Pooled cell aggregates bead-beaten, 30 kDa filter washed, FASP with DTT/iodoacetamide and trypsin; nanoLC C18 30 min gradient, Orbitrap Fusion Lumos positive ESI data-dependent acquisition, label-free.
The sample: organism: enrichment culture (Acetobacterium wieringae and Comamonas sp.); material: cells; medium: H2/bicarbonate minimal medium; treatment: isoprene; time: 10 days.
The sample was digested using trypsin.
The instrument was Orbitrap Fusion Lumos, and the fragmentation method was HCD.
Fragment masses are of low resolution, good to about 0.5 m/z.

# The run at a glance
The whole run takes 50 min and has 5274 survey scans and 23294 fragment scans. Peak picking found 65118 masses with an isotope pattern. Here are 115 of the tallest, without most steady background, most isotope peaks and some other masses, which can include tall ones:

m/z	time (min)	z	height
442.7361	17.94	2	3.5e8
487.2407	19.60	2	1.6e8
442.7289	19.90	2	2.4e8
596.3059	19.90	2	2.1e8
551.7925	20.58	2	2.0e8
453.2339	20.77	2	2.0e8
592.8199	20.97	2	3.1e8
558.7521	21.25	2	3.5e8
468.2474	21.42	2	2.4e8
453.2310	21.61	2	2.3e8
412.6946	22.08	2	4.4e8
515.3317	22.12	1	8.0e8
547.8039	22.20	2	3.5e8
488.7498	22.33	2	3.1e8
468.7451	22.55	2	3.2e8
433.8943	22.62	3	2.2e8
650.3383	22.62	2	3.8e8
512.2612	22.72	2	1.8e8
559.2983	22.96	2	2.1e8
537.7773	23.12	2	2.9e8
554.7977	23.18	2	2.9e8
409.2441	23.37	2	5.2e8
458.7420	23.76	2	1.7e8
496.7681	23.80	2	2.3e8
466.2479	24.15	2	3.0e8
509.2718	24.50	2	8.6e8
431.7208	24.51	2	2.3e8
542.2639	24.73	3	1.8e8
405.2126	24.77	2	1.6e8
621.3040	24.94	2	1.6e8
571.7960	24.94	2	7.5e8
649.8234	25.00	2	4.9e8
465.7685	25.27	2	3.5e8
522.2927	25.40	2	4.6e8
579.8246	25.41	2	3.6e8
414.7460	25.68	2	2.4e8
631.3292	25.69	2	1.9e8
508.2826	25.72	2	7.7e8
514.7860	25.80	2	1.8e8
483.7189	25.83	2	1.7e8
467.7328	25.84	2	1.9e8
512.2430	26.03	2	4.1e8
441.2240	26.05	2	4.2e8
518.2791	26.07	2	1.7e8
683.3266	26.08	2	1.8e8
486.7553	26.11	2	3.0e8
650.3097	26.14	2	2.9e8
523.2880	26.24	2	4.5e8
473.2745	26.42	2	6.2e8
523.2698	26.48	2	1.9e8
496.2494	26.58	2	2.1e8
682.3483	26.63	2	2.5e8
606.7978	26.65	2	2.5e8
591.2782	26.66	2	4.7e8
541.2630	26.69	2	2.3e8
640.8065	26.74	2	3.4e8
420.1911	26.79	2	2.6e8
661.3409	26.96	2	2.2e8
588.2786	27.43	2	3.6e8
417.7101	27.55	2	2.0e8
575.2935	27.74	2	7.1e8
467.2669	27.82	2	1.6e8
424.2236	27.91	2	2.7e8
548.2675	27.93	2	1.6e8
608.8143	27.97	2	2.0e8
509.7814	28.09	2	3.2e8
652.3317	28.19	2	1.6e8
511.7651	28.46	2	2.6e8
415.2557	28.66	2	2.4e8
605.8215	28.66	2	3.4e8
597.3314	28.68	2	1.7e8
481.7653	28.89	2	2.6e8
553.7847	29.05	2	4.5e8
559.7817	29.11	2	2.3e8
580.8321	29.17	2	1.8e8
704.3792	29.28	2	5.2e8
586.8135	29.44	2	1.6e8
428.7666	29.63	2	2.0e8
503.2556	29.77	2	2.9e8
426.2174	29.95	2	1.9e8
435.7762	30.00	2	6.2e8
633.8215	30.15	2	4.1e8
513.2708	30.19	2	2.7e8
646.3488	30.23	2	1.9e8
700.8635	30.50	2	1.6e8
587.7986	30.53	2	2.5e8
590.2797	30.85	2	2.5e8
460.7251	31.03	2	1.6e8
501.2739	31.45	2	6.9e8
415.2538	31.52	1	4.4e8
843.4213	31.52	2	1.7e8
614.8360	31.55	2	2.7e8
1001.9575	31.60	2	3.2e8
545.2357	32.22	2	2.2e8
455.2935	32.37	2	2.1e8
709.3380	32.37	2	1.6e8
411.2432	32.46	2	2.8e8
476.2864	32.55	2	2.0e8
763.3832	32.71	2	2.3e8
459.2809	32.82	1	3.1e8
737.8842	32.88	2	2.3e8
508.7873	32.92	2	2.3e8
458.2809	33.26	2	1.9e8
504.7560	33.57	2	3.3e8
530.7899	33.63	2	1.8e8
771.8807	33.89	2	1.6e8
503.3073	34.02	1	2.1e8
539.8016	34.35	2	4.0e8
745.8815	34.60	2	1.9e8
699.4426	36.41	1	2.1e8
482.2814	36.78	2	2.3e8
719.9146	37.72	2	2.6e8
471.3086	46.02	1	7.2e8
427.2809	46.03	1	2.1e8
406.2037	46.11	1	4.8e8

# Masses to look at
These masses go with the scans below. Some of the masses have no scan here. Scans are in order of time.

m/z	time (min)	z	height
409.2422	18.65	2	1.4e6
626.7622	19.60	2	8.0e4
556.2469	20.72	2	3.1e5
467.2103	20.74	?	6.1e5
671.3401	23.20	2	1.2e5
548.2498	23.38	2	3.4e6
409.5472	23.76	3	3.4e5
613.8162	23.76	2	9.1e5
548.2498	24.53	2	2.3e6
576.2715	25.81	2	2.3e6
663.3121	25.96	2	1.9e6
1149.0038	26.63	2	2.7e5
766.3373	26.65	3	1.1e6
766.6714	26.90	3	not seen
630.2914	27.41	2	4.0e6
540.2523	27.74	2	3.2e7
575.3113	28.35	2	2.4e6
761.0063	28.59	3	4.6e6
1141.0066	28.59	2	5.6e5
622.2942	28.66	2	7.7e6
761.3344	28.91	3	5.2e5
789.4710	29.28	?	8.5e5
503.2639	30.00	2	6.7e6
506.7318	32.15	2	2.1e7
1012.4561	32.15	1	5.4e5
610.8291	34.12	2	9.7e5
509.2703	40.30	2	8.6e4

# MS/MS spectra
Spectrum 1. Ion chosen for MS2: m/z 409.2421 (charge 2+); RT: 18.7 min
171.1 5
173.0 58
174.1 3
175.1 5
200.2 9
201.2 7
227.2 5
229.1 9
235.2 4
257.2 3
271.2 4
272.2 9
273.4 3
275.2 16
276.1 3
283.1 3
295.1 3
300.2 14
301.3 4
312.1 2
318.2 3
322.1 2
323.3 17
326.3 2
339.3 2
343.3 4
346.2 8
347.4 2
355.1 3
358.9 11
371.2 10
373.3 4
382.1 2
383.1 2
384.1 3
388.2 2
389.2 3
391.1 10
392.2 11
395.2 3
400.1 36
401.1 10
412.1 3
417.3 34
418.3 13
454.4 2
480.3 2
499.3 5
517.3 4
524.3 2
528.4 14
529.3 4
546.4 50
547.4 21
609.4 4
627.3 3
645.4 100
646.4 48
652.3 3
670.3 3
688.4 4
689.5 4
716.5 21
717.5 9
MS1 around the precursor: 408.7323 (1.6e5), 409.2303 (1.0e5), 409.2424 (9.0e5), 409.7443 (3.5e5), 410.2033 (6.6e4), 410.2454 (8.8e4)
Sequence: TAVEAAKK
Certainty: 99%
Ion assignments: 275.2 y2 | 346.2 y3 | 417.3 y4 | 546.4 y5 | 645.4 y6 | 323.3 y6^2+ | 716.5 y7 | 358.9 y7^2+ | 173.0 b2 | 272.2 b3 | 257.2 y2-H2O | 528.4 y5-H2O | 383.1 b4-H2O | 373.3 a4 | 400.1 precursor-H2O^2+ | 418.3 y4 M+1 | 547.4 y5 M+1 | 646.4 y6 M+1 | 717.5 y7 M+1

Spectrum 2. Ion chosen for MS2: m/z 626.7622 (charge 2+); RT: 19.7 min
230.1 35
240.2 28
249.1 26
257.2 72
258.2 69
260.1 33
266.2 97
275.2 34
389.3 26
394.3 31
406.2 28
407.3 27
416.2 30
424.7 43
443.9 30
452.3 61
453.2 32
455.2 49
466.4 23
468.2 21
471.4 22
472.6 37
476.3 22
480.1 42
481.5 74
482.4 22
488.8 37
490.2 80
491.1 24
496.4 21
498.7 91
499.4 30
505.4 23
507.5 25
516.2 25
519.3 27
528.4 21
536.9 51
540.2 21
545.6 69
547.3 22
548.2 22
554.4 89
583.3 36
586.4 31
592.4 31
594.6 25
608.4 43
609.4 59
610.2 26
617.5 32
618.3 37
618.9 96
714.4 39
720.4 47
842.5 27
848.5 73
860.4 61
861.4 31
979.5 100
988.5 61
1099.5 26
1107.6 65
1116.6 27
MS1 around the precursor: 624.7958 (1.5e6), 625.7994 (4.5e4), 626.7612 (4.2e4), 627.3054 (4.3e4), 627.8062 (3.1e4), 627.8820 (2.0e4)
Sequence: no peptide assigned

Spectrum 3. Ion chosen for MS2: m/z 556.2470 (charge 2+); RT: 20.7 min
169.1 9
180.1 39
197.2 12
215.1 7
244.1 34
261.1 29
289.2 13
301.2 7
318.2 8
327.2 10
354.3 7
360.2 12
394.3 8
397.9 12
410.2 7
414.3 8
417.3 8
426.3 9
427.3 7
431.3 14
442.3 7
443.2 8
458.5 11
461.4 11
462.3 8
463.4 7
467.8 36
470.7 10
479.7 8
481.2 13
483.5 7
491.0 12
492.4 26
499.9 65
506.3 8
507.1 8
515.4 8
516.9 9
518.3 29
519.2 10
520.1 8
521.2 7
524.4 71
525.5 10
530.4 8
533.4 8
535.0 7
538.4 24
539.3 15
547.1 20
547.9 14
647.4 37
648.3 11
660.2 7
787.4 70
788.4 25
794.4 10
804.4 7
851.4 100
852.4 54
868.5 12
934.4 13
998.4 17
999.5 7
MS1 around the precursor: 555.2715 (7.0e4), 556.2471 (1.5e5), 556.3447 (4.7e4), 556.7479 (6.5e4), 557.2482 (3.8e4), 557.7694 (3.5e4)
Sequence: IM[Oxidation]GM[Oxidation]ESAAGGR
Certainty: 99%
Ion assignments: 289.2 y3 | 360.2 y4 | 431.3 y5 | 518.3 y6 | 647.4 y7 | 794.4 y8 | 397.9 y8^2+ | 851.4 y9 | 426.3 y9^2+ | 998.4 y10 | 499.9 y10^2+ | 261.1 b2 | 318.2 b3 | 215.1 y2-NH3 | 414.3 y5-NH3 | 417.3 y9-H2O^2+ | 301.2 b3-NH3 | 519.2 y6 M+1 | 648.3 y7 M+1 | 852.4 y9 M+1 | 999.5 y10 M+1

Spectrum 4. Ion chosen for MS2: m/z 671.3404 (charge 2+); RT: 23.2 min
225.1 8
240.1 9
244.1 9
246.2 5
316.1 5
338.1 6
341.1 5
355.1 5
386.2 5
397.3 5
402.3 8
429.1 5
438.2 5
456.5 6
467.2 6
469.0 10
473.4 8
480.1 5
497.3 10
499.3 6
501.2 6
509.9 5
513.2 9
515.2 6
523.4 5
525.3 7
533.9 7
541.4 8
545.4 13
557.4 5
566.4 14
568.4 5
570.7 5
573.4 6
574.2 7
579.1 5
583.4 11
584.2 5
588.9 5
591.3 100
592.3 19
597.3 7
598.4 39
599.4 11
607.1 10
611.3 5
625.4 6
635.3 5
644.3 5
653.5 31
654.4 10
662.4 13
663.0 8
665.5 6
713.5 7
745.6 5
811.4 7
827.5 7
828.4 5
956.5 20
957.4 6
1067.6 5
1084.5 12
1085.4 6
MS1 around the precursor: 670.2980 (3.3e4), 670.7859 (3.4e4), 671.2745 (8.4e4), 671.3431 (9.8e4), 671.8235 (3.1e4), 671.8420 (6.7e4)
Sequence: EKQENDPVINR
Certainty: 99%
Ion assignments: 402.3 y3 | 501.2 y4 | 598.4 y5 | 713.5 y6 | 827.5 y7 | 956.5 y8 | 1084.5 y9 | 607.1 y10^2+ | 386.2 b3 | 515.2 b4 | 1067.6 y9-NH3 | 240.1 b2-H2O | 497.3 b4-H2O | 611.3 b5-H2O | 662.4 precursor-H2O^2+ | 599.4 y5 M+1 | 828.4 y7 M+1 | 957.4 y8 M+1 | 1085.4 y9 M+1

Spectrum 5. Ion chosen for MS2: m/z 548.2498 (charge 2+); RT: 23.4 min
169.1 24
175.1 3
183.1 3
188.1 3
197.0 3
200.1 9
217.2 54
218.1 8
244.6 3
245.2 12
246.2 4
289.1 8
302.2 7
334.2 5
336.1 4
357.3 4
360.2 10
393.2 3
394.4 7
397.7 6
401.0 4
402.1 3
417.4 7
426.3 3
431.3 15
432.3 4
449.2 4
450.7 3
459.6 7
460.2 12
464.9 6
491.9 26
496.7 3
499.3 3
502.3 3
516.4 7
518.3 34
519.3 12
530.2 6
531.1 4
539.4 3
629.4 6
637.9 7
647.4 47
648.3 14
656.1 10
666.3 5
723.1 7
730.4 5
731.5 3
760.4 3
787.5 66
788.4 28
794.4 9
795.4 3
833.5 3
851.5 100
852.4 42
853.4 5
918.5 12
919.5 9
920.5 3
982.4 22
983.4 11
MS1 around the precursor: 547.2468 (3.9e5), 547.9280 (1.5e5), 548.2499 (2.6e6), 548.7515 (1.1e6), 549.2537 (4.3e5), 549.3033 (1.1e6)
Relative to scan 3, this peptide measures about 15.99 Da lighter. Shared peaks include that scan's y3, y4, y5, y6, y7, y8, y9 and y9^2+. Shifted by that mass, divided by the ion's charge: that scan's b2 to 245.2, b3 to 302.2, y10 to 982.4, y10^2+ to 491.9.
Sequence: IMGM[Oxidation]ESAAGGR
Certainty: 99%
Ion assignments: 175.1 y1 | 289.1 y3 | 360.2 y4 | 431.3 y5 | 518.3 y6 | 647.4 y7 | 794.4 y8 | 851.5 y9 | 426.3 y9^2+ | 982.4 y10 | 491.9 y10^2+ | 245.2 b2 | 302.2 b3 | 449.2 b4 | 217.2 a2 | 432.3 y5 M+1 | 519.3 y6 M+1 | 648.3 y7 M+1 | 795.4 y8 M+1 | 852.4 y9 M+1 | 983.4 y10 M+1

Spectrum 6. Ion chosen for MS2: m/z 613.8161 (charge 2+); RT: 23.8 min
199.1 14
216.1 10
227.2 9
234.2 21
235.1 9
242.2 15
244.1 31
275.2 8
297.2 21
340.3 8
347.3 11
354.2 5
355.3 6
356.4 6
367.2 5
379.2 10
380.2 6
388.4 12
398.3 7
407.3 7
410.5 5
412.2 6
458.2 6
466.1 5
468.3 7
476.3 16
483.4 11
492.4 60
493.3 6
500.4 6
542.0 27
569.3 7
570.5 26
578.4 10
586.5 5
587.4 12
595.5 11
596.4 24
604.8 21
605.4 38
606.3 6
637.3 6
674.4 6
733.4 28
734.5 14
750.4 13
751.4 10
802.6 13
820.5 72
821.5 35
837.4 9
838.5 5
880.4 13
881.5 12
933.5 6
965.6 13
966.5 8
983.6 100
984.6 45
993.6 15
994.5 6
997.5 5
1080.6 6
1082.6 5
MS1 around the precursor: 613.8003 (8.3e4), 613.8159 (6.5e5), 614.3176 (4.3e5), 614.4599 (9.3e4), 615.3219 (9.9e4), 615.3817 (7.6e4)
Sequence: SGVYSKEELSK
Certainty: 99%
Ion assignments: 234.2 y2 | 347.3 y3 | 476.3 y4 | 820.5 y7 | 983.6 y8 | 492.4 y8^2+ | 1082.6 y9 | 542.0 y9^2+ | 570.5 y10^2+ | 244.1 b3 | 407.3 b4 | 751.4 b7 | 880.4 b8 | 993.6 b9 | 1080.6 b10 | 458.2 y4-H2O | 587.4 y5-H2O | 802.6 y7-H2O | 227.2 b3-NH3 | 379.2 a4 | 216.1 a3 or y2-H2O | 733.4 y6 or b7-H2O | 965.6 y8-H2O or a9 | 604.8 precursor-H2O^2+ | 821.5 y7 M+1 | 984.6 y8 M+1 | 994.5 b9 M+1

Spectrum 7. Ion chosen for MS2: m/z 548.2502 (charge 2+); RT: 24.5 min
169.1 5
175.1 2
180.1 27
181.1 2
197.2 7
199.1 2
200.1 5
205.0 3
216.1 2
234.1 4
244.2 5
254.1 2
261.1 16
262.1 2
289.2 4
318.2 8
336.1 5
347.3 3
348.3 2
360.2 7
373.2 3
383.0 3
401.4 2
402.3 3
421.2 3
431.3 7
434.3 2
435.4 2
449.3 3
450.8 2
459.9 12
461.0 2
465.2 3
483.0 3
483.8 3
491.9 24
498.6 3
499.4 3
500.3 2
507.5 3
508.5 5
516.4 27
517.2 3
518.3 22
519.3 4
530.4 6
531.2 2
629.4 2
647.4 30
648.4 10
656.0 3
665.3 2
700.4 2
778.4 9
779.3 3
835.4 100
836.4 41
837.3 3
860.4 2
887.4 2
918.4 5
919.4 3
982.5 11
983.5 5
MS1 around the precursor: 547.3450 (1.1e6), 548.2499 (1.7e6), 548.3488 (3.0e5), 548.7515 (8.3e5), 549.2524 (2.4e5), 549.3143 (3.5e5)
The same precursor as scan 5. A modification may sit on another residue here, which would move the fragments between the two sites. Recurring here: scan 5's b4, y1, y3, y4, y6, y7, y10 and y10^2+.
Sequence: IM[Oxidation]GMESAAGGR
Certainty: 99%
Ion assignments: 175.1 y1 | 289.2 y3 | 360.2 y4 | 518.3 y6 | 647.4 y7 | 778.4 y8 | 835.4 y9 | 982.5 y10 | 491.9 y10^2+ | 261.1 b2 | 318.2 b3 | 449.3 b4 | 665.3 b6 | 629.4 y7-H2O | 421.2 a4 | 519.3 y6 M+1 | 648.4 y7 M+1 | 779.3 y8 M+1 | 836.4 y9 M+1 | 983.5 y10 M+1

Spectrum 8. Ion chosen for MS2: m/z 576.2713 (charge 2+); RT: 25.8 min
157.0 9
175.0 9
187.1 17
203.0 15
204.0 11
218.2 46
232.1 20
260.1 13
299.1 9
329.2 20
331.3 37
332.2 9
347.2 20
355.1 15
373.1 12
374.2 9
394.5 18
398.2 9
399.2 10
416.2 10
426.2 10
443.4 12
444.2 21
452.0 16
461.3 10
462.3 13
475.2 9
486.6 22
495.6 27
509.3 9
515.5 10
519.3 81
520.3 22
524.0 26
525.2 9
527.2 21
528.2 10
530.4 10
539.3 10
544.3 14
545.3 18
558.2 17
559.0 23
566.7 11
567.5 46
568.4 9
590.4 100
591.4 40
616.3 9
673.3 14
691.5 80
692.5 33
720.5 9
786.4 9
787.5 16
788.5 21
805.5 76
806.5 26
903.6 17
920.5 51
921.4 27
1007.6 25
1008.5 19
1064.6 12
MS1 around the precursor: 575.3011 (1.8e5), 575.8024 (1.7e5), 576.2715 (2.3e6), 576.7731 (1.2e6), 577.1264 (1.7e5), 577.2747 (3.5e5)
Sequence: SGSDNTAGMLAK
Certainty: 99%
Ion assignments: 218.2 y2 | 331.3 y3 | 462.3 y4 | 519.3 y5 | 590.4 y6 | 691.5 y7 | 805.5 y8 | 920.5 y9 | 1007.6 y10 | 1064.6 y11 | 232.1 b3 | 347.2 b4 | 461.3 b5 | 787.5 y8-H2O | 329.2 b4-H2O | 545.3 b6-NH3 | 616.3 b7-NH3 | 444.2 b5-NH3 or y4-H2O | 673.3 b8-NH3 or y7-H2O | 567.5 precursor-H2O^2+ | 520.3 y5 M+1 | 591.4 y6 M+1 | 692.5 y7 M+1 | 806.5 y8 M+1 | 921.4 y9 M+1 | 1008.5 y10 M+1

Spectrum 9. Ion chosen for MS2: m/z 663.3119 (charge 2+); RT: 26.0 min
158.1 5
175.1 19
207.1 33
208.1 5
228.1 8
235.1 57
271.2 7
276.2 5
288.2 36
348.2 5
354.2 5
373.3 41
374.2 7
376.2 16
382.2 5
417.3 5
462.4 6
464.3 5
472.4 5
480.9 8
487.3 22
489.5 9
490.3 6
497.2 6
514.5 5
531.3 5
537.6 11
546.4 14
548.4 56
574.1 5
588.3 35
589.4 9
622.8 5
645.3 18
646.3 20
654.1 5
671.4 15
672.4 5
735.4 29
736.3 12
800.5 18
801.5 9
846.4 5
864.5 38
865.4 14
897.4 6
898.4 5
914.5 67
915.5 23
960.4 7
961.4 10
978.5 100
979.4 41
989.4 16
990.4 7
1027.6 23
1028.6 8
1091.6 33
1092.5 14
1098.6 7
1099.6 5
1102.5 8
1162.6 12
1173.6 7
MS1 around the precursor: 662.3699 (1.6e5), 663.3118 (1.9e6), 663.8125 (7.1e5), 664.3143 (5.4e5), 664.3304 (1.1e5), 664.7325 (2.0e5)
Sequence: YAINEM[Oxidation]TNPTR
Certainty: 99%
Ion assignments: 175.1 y1 | 276.2 y2 | 373.3 y3 | 487.3 y4 | 588.3 y5 | 735.4 y6 | 864.5 y7 | 978.5 y8 | 1091.6 y9 | 546.4 y9^2+ | 1162.6 y10 | 235.1 b2 | 348.2 b3 | 462.4 b4 | 158.1 y1-NH3 | 846.4 y7-H2O | 960.4 y8-H2O | 961.4 y8-NH3 | 207.1 a2 | 374.2 y3 M+1 | 589.4 y5 M+1 | 736.3 y6 M+1 | 865.4 y7 M+1 | 979.4 y8 M+1 | 1092.5 y9 M+1

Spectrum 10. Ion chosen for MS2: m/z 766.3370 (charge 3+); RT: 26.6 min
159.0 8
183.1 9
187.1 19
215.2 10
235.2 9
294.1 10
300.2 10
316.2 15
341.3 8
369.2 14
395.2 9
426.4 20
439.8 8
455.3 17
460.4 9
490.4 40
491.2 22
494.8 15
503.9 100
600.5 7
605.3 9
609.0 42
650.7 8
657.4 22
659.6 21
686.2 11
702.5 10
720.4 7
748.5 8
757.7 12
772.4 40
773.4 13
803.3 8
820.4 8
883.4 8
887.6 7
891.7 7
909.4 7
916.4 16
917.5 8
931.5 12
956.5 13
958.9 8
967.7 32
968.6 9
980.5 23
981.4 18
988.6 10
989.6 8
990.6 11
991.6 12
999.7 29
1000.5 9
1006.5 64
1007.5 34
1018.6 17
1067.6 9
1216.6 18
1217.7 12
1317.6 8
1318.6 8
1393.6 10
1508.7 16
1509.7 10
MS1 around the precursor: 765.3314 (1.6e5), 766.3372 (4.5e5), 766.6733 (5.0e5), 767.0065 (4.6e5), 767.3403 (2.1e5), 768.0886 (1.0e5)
Sequence: DAISESDRNNQSPYDDPVM[Oxidation]K
Certainty: 99%
Ion assignments: 294.1 y2 | 490.4 y4 | 605.3 y5 | 720.4 y6 | 883.4 y7 | 980.5 y8 | 1067.6 y9 | 891.7 y15^2+ | 999.7 y17^2+ | 187.1 b2 | 300.2 b3 | 988.6 b9 | 494.8 b9^2+ | 1317.6 b12 | 659.6 b12^2+ | 990.6 y17-H2O^2+ | 369.2 b4-H2O | 159.0 a2 | 981.4 y8 M+1 | 1318.6 b12 M+1

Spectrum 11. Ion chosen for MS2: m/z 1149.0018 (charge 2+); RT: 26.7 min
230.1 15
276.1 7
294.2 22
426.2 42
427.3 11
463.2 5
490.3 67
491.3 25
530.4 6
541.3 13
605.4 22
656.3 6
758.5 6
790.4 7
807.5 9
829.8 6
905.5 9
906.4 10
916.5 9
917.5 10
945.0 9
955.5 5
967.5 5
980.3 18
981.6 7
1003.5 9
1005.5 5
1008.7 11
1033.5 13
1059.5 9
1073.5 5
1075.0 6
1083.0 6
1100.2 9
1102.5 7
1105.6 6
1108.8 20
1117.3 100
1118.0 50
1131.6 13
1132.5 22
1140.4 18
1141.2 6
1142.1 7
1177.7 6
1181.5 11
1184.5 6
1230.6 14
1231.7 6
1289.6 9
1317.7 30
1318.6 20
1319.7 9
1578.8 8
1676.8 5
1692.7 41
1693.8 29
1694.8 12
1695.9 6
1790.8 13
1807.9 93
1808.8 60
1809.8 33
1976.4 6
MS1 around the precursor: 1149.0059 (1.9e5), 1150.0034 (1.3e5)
Same neutral mass as scan 10, at another charge and at about the same time. Shared peaks include scan 10's b12, y2, y4, y5 and y8.
Sequence: DAISESDRNNQSPYDDPVM[Oxidation]K
Certainty: 90%
Ion assignments: 294.2 y2 | 490.3 y4 | 605.4 y5 | 980.3 y8 | 790.4 y13^2+ | 1694.8 y14 | 1102.5 b10 | 1230.6 b11 | 1317.7 b12 | 1692.7 b15 | 1807.9 b16 | 276.1 y2-H2O | 1177.7 y10-H2O | 1676.8 y14-H2O | 1790.8 b16-NH3 | 1289.6 a12 | 491.3 y4 M+1 | 1231.7 b11 M+1 | 1318.6 b12 M+1 | 1693.8 b15 M+1 | 1695.9 y14 M+1 | 1808.8 b16 M+1

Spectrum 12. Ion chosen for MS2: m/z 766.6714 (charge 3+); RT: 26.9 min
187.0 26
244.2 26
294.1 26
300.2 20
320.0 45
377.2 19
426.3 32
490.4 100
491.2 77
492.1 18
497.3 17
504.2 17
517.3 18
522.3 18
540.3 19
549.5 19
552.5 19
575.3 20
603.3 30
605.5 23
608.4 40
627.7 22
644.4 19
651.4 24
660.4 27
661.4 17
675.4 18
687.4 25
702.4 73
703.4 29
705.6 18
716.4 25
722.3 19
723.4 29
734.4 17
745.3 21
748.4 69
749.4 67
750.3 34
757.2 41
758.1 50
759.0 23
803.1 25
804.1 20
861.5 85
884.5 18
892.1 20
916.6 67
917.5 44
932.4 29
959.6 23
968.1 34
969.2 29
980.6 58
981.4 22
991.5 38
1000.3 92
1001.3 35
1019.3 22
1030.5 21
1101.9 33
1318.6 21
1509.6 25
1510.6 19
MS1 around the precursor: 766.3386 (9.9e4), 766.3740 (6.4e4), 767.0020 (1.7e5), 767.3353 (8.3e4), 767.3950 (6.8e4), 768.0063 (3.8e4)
Sequence: DAISESDRNNQSPYDDPVM[Oxidation]K as its M+1 isotope
Certainty: 55%
Other candidates: DAISESDRNN[Deamidated]QSPYDDPVM[Oxidation]K, 15%; DAISESDRN[Deamidated]NQSPYDDPVM[Oxidation]K, 10%
Either deamidation, or the instrument picked a heavier isotope.
Ion assignments, taking the likeliest candidate: 294.1 y2 | 490.4 y4 | 605.5 y5 | 980.6 y8 | 187.0 b2 | 300.2 b3 | 603.3 b6 | 575.3 a6 | 981.4 y8 M+1

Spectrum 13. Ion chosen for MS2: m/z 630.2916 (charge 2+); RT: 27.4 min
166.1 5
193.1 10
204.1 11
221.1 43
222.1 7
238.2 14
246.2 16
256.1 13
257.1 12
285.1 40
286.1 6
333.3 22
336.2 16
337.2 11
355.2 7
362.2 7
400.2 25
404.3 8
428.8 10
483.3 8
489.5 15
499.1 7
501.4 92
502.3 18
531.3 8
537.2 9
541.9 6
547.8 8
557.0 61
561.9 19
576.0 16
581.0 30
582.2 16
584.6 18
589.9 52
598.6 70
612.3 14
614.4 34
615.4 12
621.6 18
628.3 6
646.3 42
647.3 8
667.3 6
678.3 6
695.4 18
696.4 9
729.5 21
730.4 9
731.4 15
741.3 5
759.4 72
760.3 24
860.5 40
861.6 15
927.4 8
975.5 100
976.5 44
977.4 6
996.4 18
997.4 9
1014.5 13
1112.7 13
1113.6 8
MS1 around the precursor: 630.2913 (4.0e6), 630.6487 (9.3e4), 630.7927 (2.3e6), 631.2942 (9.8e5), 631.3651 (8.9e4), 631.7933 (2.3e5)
Sequence: M[Oxidation]HDMDIPASVK
Certainty: 99%
Ion assignments: 246.2 y2 | 333.3 y3 | 404.3 y4 | 501.4 y5 | 614.4 y6 | 729.5 y7 | 860.5 y8 | 975.5 y9 | 1112.7 y10 | 557.0 y10^2+ | 285.1 b2 | 400.2 b3 | 531.3 b4 | 646.3 b5 | 759.4 b6 | 428.8 b7^2+ | 927.4 b8 | 1014.5 b9 | 483.3 y5-H2O | 628.3 b5-H2O | 741.3 b6-H2O | 996.4 b9-H2O | 731.4 a6 | 621.6 precursor-H2O^2+ | 502.3 y5 M+1 | 615.4 y6 M+1 | 647.3 b5 M+1 | 730.4 y7 M+1 | 760.3 b6 M+1 | 861.6 y8 M+1 | 976.5 y9 M+1 | 997.4 b9-H2O M+1

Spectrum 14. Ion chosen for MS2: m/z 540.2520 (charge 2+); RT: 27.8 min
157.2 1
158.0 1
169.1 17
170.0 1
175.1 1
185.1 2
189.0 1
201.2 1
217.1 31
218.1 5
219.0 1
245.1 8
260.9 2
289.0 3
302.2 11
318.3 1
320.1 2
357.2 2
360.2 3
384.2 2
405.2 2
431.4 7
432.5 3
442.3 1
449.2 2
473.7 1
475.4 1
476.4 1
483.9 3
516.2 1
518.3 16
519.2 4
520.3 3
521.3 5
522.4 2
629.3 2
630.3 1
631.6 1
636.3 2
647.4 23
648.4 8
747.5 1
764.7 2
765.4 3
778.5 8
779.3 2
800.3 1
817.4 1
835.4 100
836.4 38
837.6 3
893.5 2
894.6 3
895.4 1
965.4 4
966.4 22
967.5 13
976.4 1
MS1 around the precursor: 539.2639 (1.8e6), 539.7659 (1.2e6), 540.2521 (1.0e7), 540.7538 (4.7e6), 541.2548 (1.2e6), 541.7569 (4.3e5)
Compared with scan 5, this peptide measures about 16.00 Da lighter. Recurring here: scan 5's b2, b3, y4, y5, y6 and y7. Shifted by that mass, divided by the ion's charge: that scan's y8 to 778.5, y9 to 835.4, y10 to 966.4, y10^2+ to 483.9.
Sequence: IMGMESAAGGR
Certainty: 99%
Ion assignments: 360.2 y4 | 431.4 y5 | 518.3 y6 | 647.4 y7 | 778.5 y8 | 835.4 y9 | 966.4 y10 | 483.9 y10^2+ | 245.1 b2 | 302.2 b3 | 629.3 y7-H2O | 217.1 a2 | 519.2 y6 M+1 | 648.4 y7 M+1 | 779.3 y8 M+1 | 836.4 y9 M+1 | 967.5 y10 M+1

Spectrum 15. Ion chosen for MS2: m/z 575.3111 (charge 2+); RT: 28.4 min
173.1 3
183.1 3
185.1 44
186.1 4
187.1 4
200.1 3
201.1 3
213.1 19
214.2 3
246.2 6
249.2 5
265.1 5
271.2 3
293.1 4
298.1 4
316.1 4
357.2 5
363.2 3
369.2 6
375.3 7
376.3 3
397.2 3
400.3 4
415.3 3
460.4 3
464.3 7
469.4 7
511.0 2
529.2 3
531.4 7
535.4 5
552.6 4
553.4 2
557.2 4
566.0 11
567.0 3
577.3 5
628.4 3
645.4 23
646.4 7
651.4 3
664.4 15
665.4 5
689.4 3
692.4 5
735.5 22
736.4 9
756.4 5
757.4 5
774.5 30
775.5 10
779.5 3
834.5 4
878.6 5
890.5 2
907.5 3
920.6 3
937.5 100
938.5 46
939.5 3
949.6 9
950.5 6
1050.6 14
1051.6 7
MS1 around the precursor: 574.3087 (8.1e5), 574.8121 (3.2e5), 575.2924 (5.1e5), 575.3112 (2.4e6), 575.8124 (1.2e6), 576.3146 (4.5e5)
Sequence: VLYENGVEVK
Certainty: 99%
Ion assignments: 246.2 y2 | 375.3 y3 | 531.4 y5 | 645.4 y6 | 774.5 y7 | 937.5 y8 | 1050.6 y9 | 213.1 b2 | 376.3 b3 | 775.5 b7 | 357.2 y3-H2O | 628.4 y6-NH3 | 756.4 y7-H2O | 920.6 y8-NH3 | 185.1 a2 | 646.4 y6 M+1 | 938.5 y8 M+1 | 1051.6 y9 M+1

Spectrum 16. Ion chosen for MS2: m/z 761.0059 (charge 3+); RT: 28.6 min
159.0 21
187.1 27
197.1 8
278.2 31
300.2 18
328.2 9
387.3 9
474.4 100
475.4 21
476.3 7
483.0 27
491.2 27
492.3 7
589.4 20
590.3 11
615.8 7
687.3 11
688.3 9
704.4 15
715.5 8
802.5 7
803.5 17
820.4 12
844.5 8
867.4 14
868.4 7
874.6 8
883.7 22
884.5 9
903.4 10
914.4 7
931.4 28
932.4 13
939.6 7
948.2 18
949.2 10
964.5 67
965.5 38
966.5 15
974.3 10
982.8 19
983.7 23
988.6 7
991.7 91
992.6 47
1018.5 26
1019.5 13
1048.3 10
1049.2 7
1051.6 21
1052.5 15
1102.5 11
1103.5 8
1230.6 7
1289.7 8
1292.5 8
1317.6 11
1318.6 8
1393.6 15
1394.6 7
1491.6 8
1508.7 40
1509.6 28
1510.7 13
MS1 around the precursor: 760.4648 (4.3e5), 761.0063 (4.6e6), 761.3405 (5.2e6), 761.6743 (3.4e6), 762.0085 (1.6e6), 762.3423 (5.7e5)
Against scan 11, this peptide measures about 15.99 Da lighter. Recurring here: scan 11's b10, b11 and b12. Shifted by that mass: scan 11's y2 to 278.2, y4 to 474.4, y5 to 589.4, y8 to 964.5.
Sequence: DAISESDRNNQSPYDDPVMK
Certainty: 99%
Ion assignments: 278.2 y2 | 474.4 y4 | 589.4 y5 | 704.4 y6 | 867.4 y7 | 964.5 y8 | 483.0 y8^2+ | 1051.6 y9 | 883.7 y15^2+ | 948.2 y16^2+ | 991.7 y17^2+ | 1048.3 y18^2+ | 187.1 b2 | 300.2 b3 | 387.3 b4 | 988.6 b9 | 1102.5 b10 | 1230.6 b11 | 615.8 b11^2+ | 1317.6 b12 | 687.3 y6-NH3 | 159.0 a2 | 874.6 b8 or y15-H2O^2+ | 475.4 y4 M+1 | 868.4 y7 M+1 | 965.5 y8 M+1 | 1052.5 y9 M+1 | 1103.5 b10 M+1 | 1318.6 b12 M+1

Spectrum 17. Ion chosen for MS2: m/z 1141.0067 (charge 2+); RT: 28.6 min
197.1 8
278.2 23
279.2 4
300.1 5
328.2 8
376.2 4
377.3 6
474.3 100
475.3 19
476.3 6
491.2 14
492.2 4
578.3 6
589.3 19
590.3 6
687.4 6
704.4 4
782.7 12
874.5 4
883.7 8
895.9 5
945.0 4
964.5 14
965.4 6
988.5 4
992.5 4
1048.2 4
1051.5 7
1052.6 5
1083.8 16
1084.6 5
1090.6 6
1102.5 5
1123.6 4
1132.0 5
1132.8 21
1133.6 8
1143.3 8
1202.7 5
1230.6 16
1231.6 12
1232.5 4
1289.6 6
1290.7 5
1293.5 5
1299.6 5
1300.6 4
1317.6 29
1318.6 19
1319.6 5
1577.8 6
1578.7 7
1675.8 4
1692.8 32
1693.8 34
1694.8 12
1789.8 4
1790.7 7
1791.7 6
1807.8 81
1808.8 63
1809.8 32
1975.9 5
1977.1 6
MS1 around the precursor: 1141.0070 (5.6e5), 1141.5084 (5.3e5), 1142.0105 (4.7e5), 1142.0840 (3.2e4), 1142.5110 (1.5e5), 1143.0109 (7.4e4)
Same neutral mass as scan 16, in a different charge state and at about the same time. The peaks in common include scan 16's b12, y2, y4, y5, y8, y9, y15^2+ and y18^2+.
Sequence: DAISESDRNNQSPYDDPVMK
Certainty: 99%
Ion assignments: 278.2 y2 | 377.3 y3 | 474.3 y4 | 589.3 y5 | 964.5 y8 | 1051.5 y9 | 1293.5 y11 | 782.7 y13^2+ | 883.7 y15^2+ | 1048.2 y18^2+ | 1083.8 y19^2+ | 300.1 b3 | 874.5 b8 | 988.5 b9 | 1102.5 b10 | 1230.6 b11 | 1317.6 b12 | 1577.8 b14 | 1692.8 b15 | 1807.8 b16 | 687.4 y6-NH3 | 1299.6 b12-H2O | 1675.8 b15-NH3 | 1789.8 b16-H2O | 1790.7 b16-NH3 | 1202.7 a11 | 1289.6 a12 | 1975.9 a18 | 1132.0 precursor-H2O^2+ | 1132.8 precursor-NH3^2+ | 475.3 y4 M+1 | 965.4 y8 M+1 | 1052.6 y9 M+1 | 1231.6 b11 M+1 | 1318.6 b12 M+1 | 1578.7 b14 M+1 | 1693.8 b15 M+1 | 1791.7 b16-NH3 M+1 | 1808.8 b16 M+1

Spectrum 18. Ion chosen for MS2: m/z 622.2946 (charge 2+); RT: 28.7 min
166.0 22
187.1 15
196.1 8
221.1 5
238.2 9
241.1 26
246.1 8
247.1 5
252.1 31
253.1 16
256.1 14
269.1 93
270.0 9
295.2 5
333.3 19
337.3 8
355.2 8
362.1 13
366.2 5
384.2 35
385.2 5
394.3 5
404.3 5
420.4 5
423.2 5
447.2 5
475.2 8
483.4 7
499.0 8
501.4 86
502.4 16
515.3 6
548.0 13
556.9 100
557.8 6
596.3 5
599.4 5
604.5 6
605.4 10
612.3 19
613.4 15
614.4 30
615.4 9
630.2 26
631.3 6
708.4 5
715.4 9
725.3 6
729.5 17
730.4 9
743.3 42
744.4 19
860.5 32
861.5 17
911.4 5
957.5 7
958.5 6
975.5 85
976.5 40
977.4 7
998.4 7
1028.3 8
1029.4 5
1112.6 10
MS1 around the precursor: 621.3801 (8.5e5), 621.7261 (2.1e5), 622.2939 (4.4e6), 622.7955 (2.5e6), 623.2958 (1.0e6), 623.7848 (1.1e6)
Against scan 13, this peptide measures about 15.99 Da lighter. Recurring here: scan 13's y4, y5, y6, y7, y8, y9, y10 and y10^2+. Moved by the same mass: scan 13's b2 to 269.1, b3 to 384.2, b4 to 515.3, b5 to 630.2, b6 to 743.3.
Sequence: MHDMDIPASVK
Certainty: 99%
Ion assignments: 246.1 y2 | 333.3 y3 | 404.3 y4 | 501.4 y5 | 614.4 y6 | 729.5 y7 | 860.5 y8 | 975.5 y9 | 1112.6 y10 | 556.9 y10^2+ | 269.1 b2 | 384.2 b3 | 515.3 b4 | 630.2 b5 | 743.3 b6 | 911.4 b8 | 998.4 b9 | 483.4 y5-H2O | 957.5 y9-H2O | 548.0 y10-H2O^2+ | 366.2 b3-H2O | 612.3 b5-H2O | 725.3 b6-H2O | 241.1 a2 | 715.4 a6 | 385.2 b3 M+1 | 502.4 y5 M+1 | 615.4 y6 M+1 | 631.3 b5 M+1 | 730.4 y7 M+1 | 744.4 b6 M+1 | 861.5 y8 M+1 | 976.5 y9 M+1

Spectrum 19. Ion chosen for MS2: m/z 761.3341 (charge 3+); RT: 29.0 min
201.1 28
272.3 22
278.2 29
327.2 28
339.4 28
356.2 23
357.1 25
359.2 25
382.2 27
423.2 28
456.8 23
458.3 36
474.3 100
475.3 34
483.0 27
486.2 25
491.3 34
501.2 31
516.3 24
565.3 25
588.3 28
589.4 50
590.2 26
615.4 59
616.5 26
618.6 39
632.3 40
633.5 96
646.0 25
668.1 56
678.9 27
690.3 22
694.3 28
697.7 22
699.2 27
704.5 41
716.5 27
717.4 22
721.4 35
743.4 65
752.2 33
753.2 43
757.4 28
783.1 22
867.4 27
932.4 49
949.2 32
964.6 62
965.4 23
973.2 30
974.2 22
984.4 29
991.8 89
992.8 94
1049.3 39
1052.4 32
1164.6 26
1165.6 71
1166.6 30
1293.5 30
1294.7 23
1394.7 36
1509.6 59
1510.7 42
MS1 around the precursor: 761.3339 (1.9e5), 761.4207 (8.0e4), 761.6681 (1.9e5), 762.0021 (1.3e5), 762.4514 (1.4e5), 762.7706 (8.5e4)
Sequence: DAISESDRNN[Deamidated]QSPYDDPVMK
Certainty: 45%
Other candidates: DAISESDRN[Deamidated]NQSPYDDPVMK, 40%; DAISESDRNNQ[Deamidated]SPYDDPVMK, 5%
Localization is not certain.
Ion assignments, taking the likeliest candidate: 278.2 y2 | 474.3 y4 | 589.4 y5 | 704.5 y6 | 867.4 y7 | 964.6 y8 | 483.0 y8^2+ | 783.1 y13^2+ | 991.8 y17^2+ | 516.3 b5 | 272.3 a3 | 690.3 a7 | 359.2 a4 or y3-H2O | 475.3 y4 M+1 | 965.4 y8 M+1

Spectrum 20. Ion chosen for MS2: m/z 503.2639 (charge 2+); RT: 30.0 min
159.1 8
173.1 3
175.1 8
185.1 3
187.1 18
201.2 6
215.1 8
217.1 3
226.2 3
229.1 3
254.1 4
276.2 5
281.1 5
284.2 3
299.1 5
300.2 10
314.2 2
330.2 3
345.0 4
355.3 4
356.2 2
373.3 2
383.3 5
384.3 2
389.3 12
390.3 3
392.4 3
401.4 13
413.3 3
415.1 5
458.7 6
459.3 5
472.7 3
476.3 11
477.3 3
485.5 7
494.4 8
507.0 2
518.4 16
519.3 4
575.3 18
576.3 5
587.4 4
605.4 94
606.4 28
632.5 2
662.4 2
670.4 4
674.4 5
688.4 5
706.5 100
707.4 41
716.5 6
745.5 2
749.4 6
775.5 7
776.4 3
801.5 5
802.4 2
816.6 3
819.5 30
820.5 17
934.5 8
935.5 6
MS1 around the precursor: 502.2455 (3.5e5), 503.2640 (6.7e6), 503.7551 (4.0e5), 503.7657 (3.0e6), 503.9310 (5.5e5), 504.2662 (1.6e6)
Sequence: ADLTSELTR
Certainty: 99%
Ion assignments: 175.1 y1 | 276.2 y2 | 389.3 y3 | 518.4 y4 | 605.4 y5 | 706.5 y6 | 819.5 y7 | 934.5 y8 | 187.1 b2 | 300.2 b3 | 587.4 y5-H2O | 688.4 y6-H2O | 801.5 y7-H2O | 383.3 b4-H2O | 159.1 a2 | 401.4 b4 or y7-H2O^2+ | 390.3 y3 M+1 | 519.3 y4 M+1 | 606.4 y5 M+1 | 707.4 y6 M+1 | 820.5 y7 M+1 | 935.5 y8 M+1

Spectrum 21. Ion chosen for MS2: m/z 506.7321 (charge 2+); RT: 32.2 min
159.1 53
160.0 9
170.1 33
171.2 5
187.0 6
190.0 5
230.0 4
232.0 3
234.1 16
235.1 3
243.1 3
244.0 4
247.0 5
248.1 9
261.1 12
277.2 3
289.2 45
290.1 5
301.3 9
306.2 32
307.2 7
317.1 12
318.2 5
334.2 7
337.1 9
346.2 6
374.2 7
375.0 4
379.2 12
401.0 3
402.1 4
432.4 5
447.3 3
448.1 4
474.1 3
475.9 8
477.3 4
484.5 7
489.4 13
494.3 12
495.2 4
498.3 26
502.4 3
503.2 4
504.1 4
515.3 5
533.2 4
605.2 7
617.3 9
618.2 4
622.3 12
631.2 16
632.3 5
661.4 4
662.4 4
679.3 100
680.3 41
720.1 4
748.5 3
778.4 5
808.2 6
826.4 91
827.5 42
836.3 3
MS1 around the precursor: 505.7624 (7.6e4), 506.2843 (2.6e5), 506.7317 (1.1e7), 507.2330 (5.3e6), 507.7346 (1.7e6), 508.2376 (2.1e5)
Sequence: WFGQDMTK
Certainty: 98%
Ion assignments: 248.1 y2 | 379.2 y3 | 494.3 y4 | 622.3 y5 | 679.3 y6 | 826.4 y7 | 334.2 b2 | 477.3 y4-NH3 | 605.2 y5-NH3 | 661.4 y6-H2O | 662.4 y6-NH3 | 317.1 b2-NH3 | 617.3 b5-NH3 | 306.2 a2 | 495.2 y4 M+1 | 618.2 b5-NH3 M+1 | 680.3 y6 M+1 | 827.5 y7 M+1

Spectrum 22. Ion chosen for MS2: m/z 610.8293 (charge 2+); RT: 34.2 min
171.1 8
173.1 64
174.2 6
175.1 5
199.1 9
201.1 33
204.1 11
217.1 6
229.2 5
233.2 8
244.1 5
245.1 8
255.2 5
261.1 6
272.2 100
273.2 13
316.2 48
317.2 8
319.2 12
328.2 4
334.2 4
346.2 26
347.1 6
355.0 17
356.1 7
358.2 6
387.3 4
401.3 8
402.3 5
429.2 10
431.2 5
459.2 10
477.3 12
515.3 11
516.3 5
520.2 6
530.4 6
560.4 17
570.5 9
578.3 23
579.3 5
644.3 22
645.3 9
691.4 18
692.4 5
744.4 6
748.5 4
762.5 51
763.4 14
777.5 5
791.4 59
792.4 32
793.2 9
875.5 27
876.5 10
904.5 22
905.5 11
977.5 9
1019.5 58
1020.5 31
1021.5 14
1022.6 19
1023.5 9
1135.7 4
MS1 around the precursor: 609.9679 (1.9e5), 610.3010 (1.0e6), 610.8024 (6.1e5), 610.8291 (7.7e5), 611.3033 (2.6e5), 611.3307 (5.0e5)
Sequence: TPFIAITGTN[Deamidated]GK
Certainty: 98%
Ion assignments: 204.1 y2 | 319.2 y3 | 477.3 y5 | 578.3 y6 | 691.4 y7 | 762.5 y8 | 875.5 y9 | 1022.6 y10 | 560.4 y11^2+ | 199.1 b2 | 346.2 b3 | 530.4 b5 | 328.2 b3-H2O | 171.1 a2 | 431.2 a4 | 459.2 b4 or y5-H2O | 579.3 y6 M+1 | 692.4 y7 M+1 | 763.4 y8 M+1 | 876.5 y9 M+1 | 1023.5 y10 M+1

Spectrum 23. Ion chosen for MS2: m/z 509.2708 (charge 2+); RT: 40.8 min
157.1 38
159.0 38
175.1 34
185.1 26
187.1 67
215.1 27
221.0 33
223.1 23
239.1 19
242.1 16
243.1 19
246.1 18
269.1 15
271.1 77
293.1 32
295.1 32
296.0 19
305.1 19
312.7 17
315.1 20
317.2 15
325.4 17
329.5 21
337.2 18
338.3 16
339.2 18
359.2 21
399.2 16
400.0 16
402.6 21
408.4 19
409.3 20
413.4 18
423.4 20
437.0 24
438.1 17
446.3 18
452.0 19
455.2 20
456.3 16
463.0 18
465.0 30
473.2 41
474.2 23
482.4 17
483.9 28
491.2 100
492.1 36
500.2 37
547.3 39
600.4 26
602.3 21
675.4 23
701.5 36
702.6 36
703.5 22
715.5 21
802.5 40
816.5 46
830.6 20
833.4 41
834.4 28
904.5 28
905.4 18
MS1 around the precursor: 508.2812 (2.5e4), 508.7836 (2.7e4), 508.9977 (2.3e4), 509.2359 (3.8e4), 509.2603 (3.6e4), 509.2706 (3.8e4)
Sequence: no confident match

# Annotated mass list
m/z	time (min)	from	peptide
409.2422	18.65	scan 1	TAVEAAKK
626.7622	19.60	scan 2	unknown
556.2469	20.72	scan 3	IM[Oxidation]GM[Oxidation]ESAAGGR
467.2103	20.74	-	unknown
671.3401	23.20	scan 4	EKQENDPVINR
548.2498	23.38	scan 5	IMGM[Oxidation]ESAAGGR
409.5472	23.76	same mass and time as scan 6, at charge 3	SGVYSKEELSK
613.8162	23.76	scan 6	SGVYSKEELSK
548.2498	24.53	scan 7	IM[Oxidation]GMESAAGGR
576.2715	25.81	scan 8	SGSDNTAGMLAK
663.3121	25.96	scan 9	YAINEM[Oxidation]TNPTR
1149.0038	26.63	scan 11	DAISESDRNNQSPYDDPVM[Oxidation]K
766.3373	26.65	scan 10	DAISESDRNNQSPYDDPVM[Oxidation]K
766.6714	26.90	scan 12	DAISESDRNNQSPYDDPVM[Oxidation]K as its M+1 isotope (uncertain)
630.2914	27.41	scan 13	M[Oxidation]HDMDIPASVK
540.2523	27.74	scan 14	IMGMESAAGGR
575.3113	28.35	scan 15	VLYENGVEVK
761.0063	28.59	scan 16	DAISESDRNNQSPYDDPVMK
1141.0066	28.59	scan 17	DAISESDRNNQSPYDDPVMK
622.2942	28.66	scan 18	MHDMDIPASVK
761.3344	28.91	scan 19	DAISESDRNN[Deamidated]QSPYDDPVMK (site uncertain)
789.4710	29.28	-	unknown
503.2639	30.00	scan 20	ADLTSELTR
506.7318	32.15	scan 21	WFGQDMTK
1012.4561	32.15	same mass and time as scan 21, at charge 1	WFGQDMTK
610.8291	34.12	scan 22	TPFIAITGTN[Deamidated]GK
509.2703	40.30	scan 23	unknown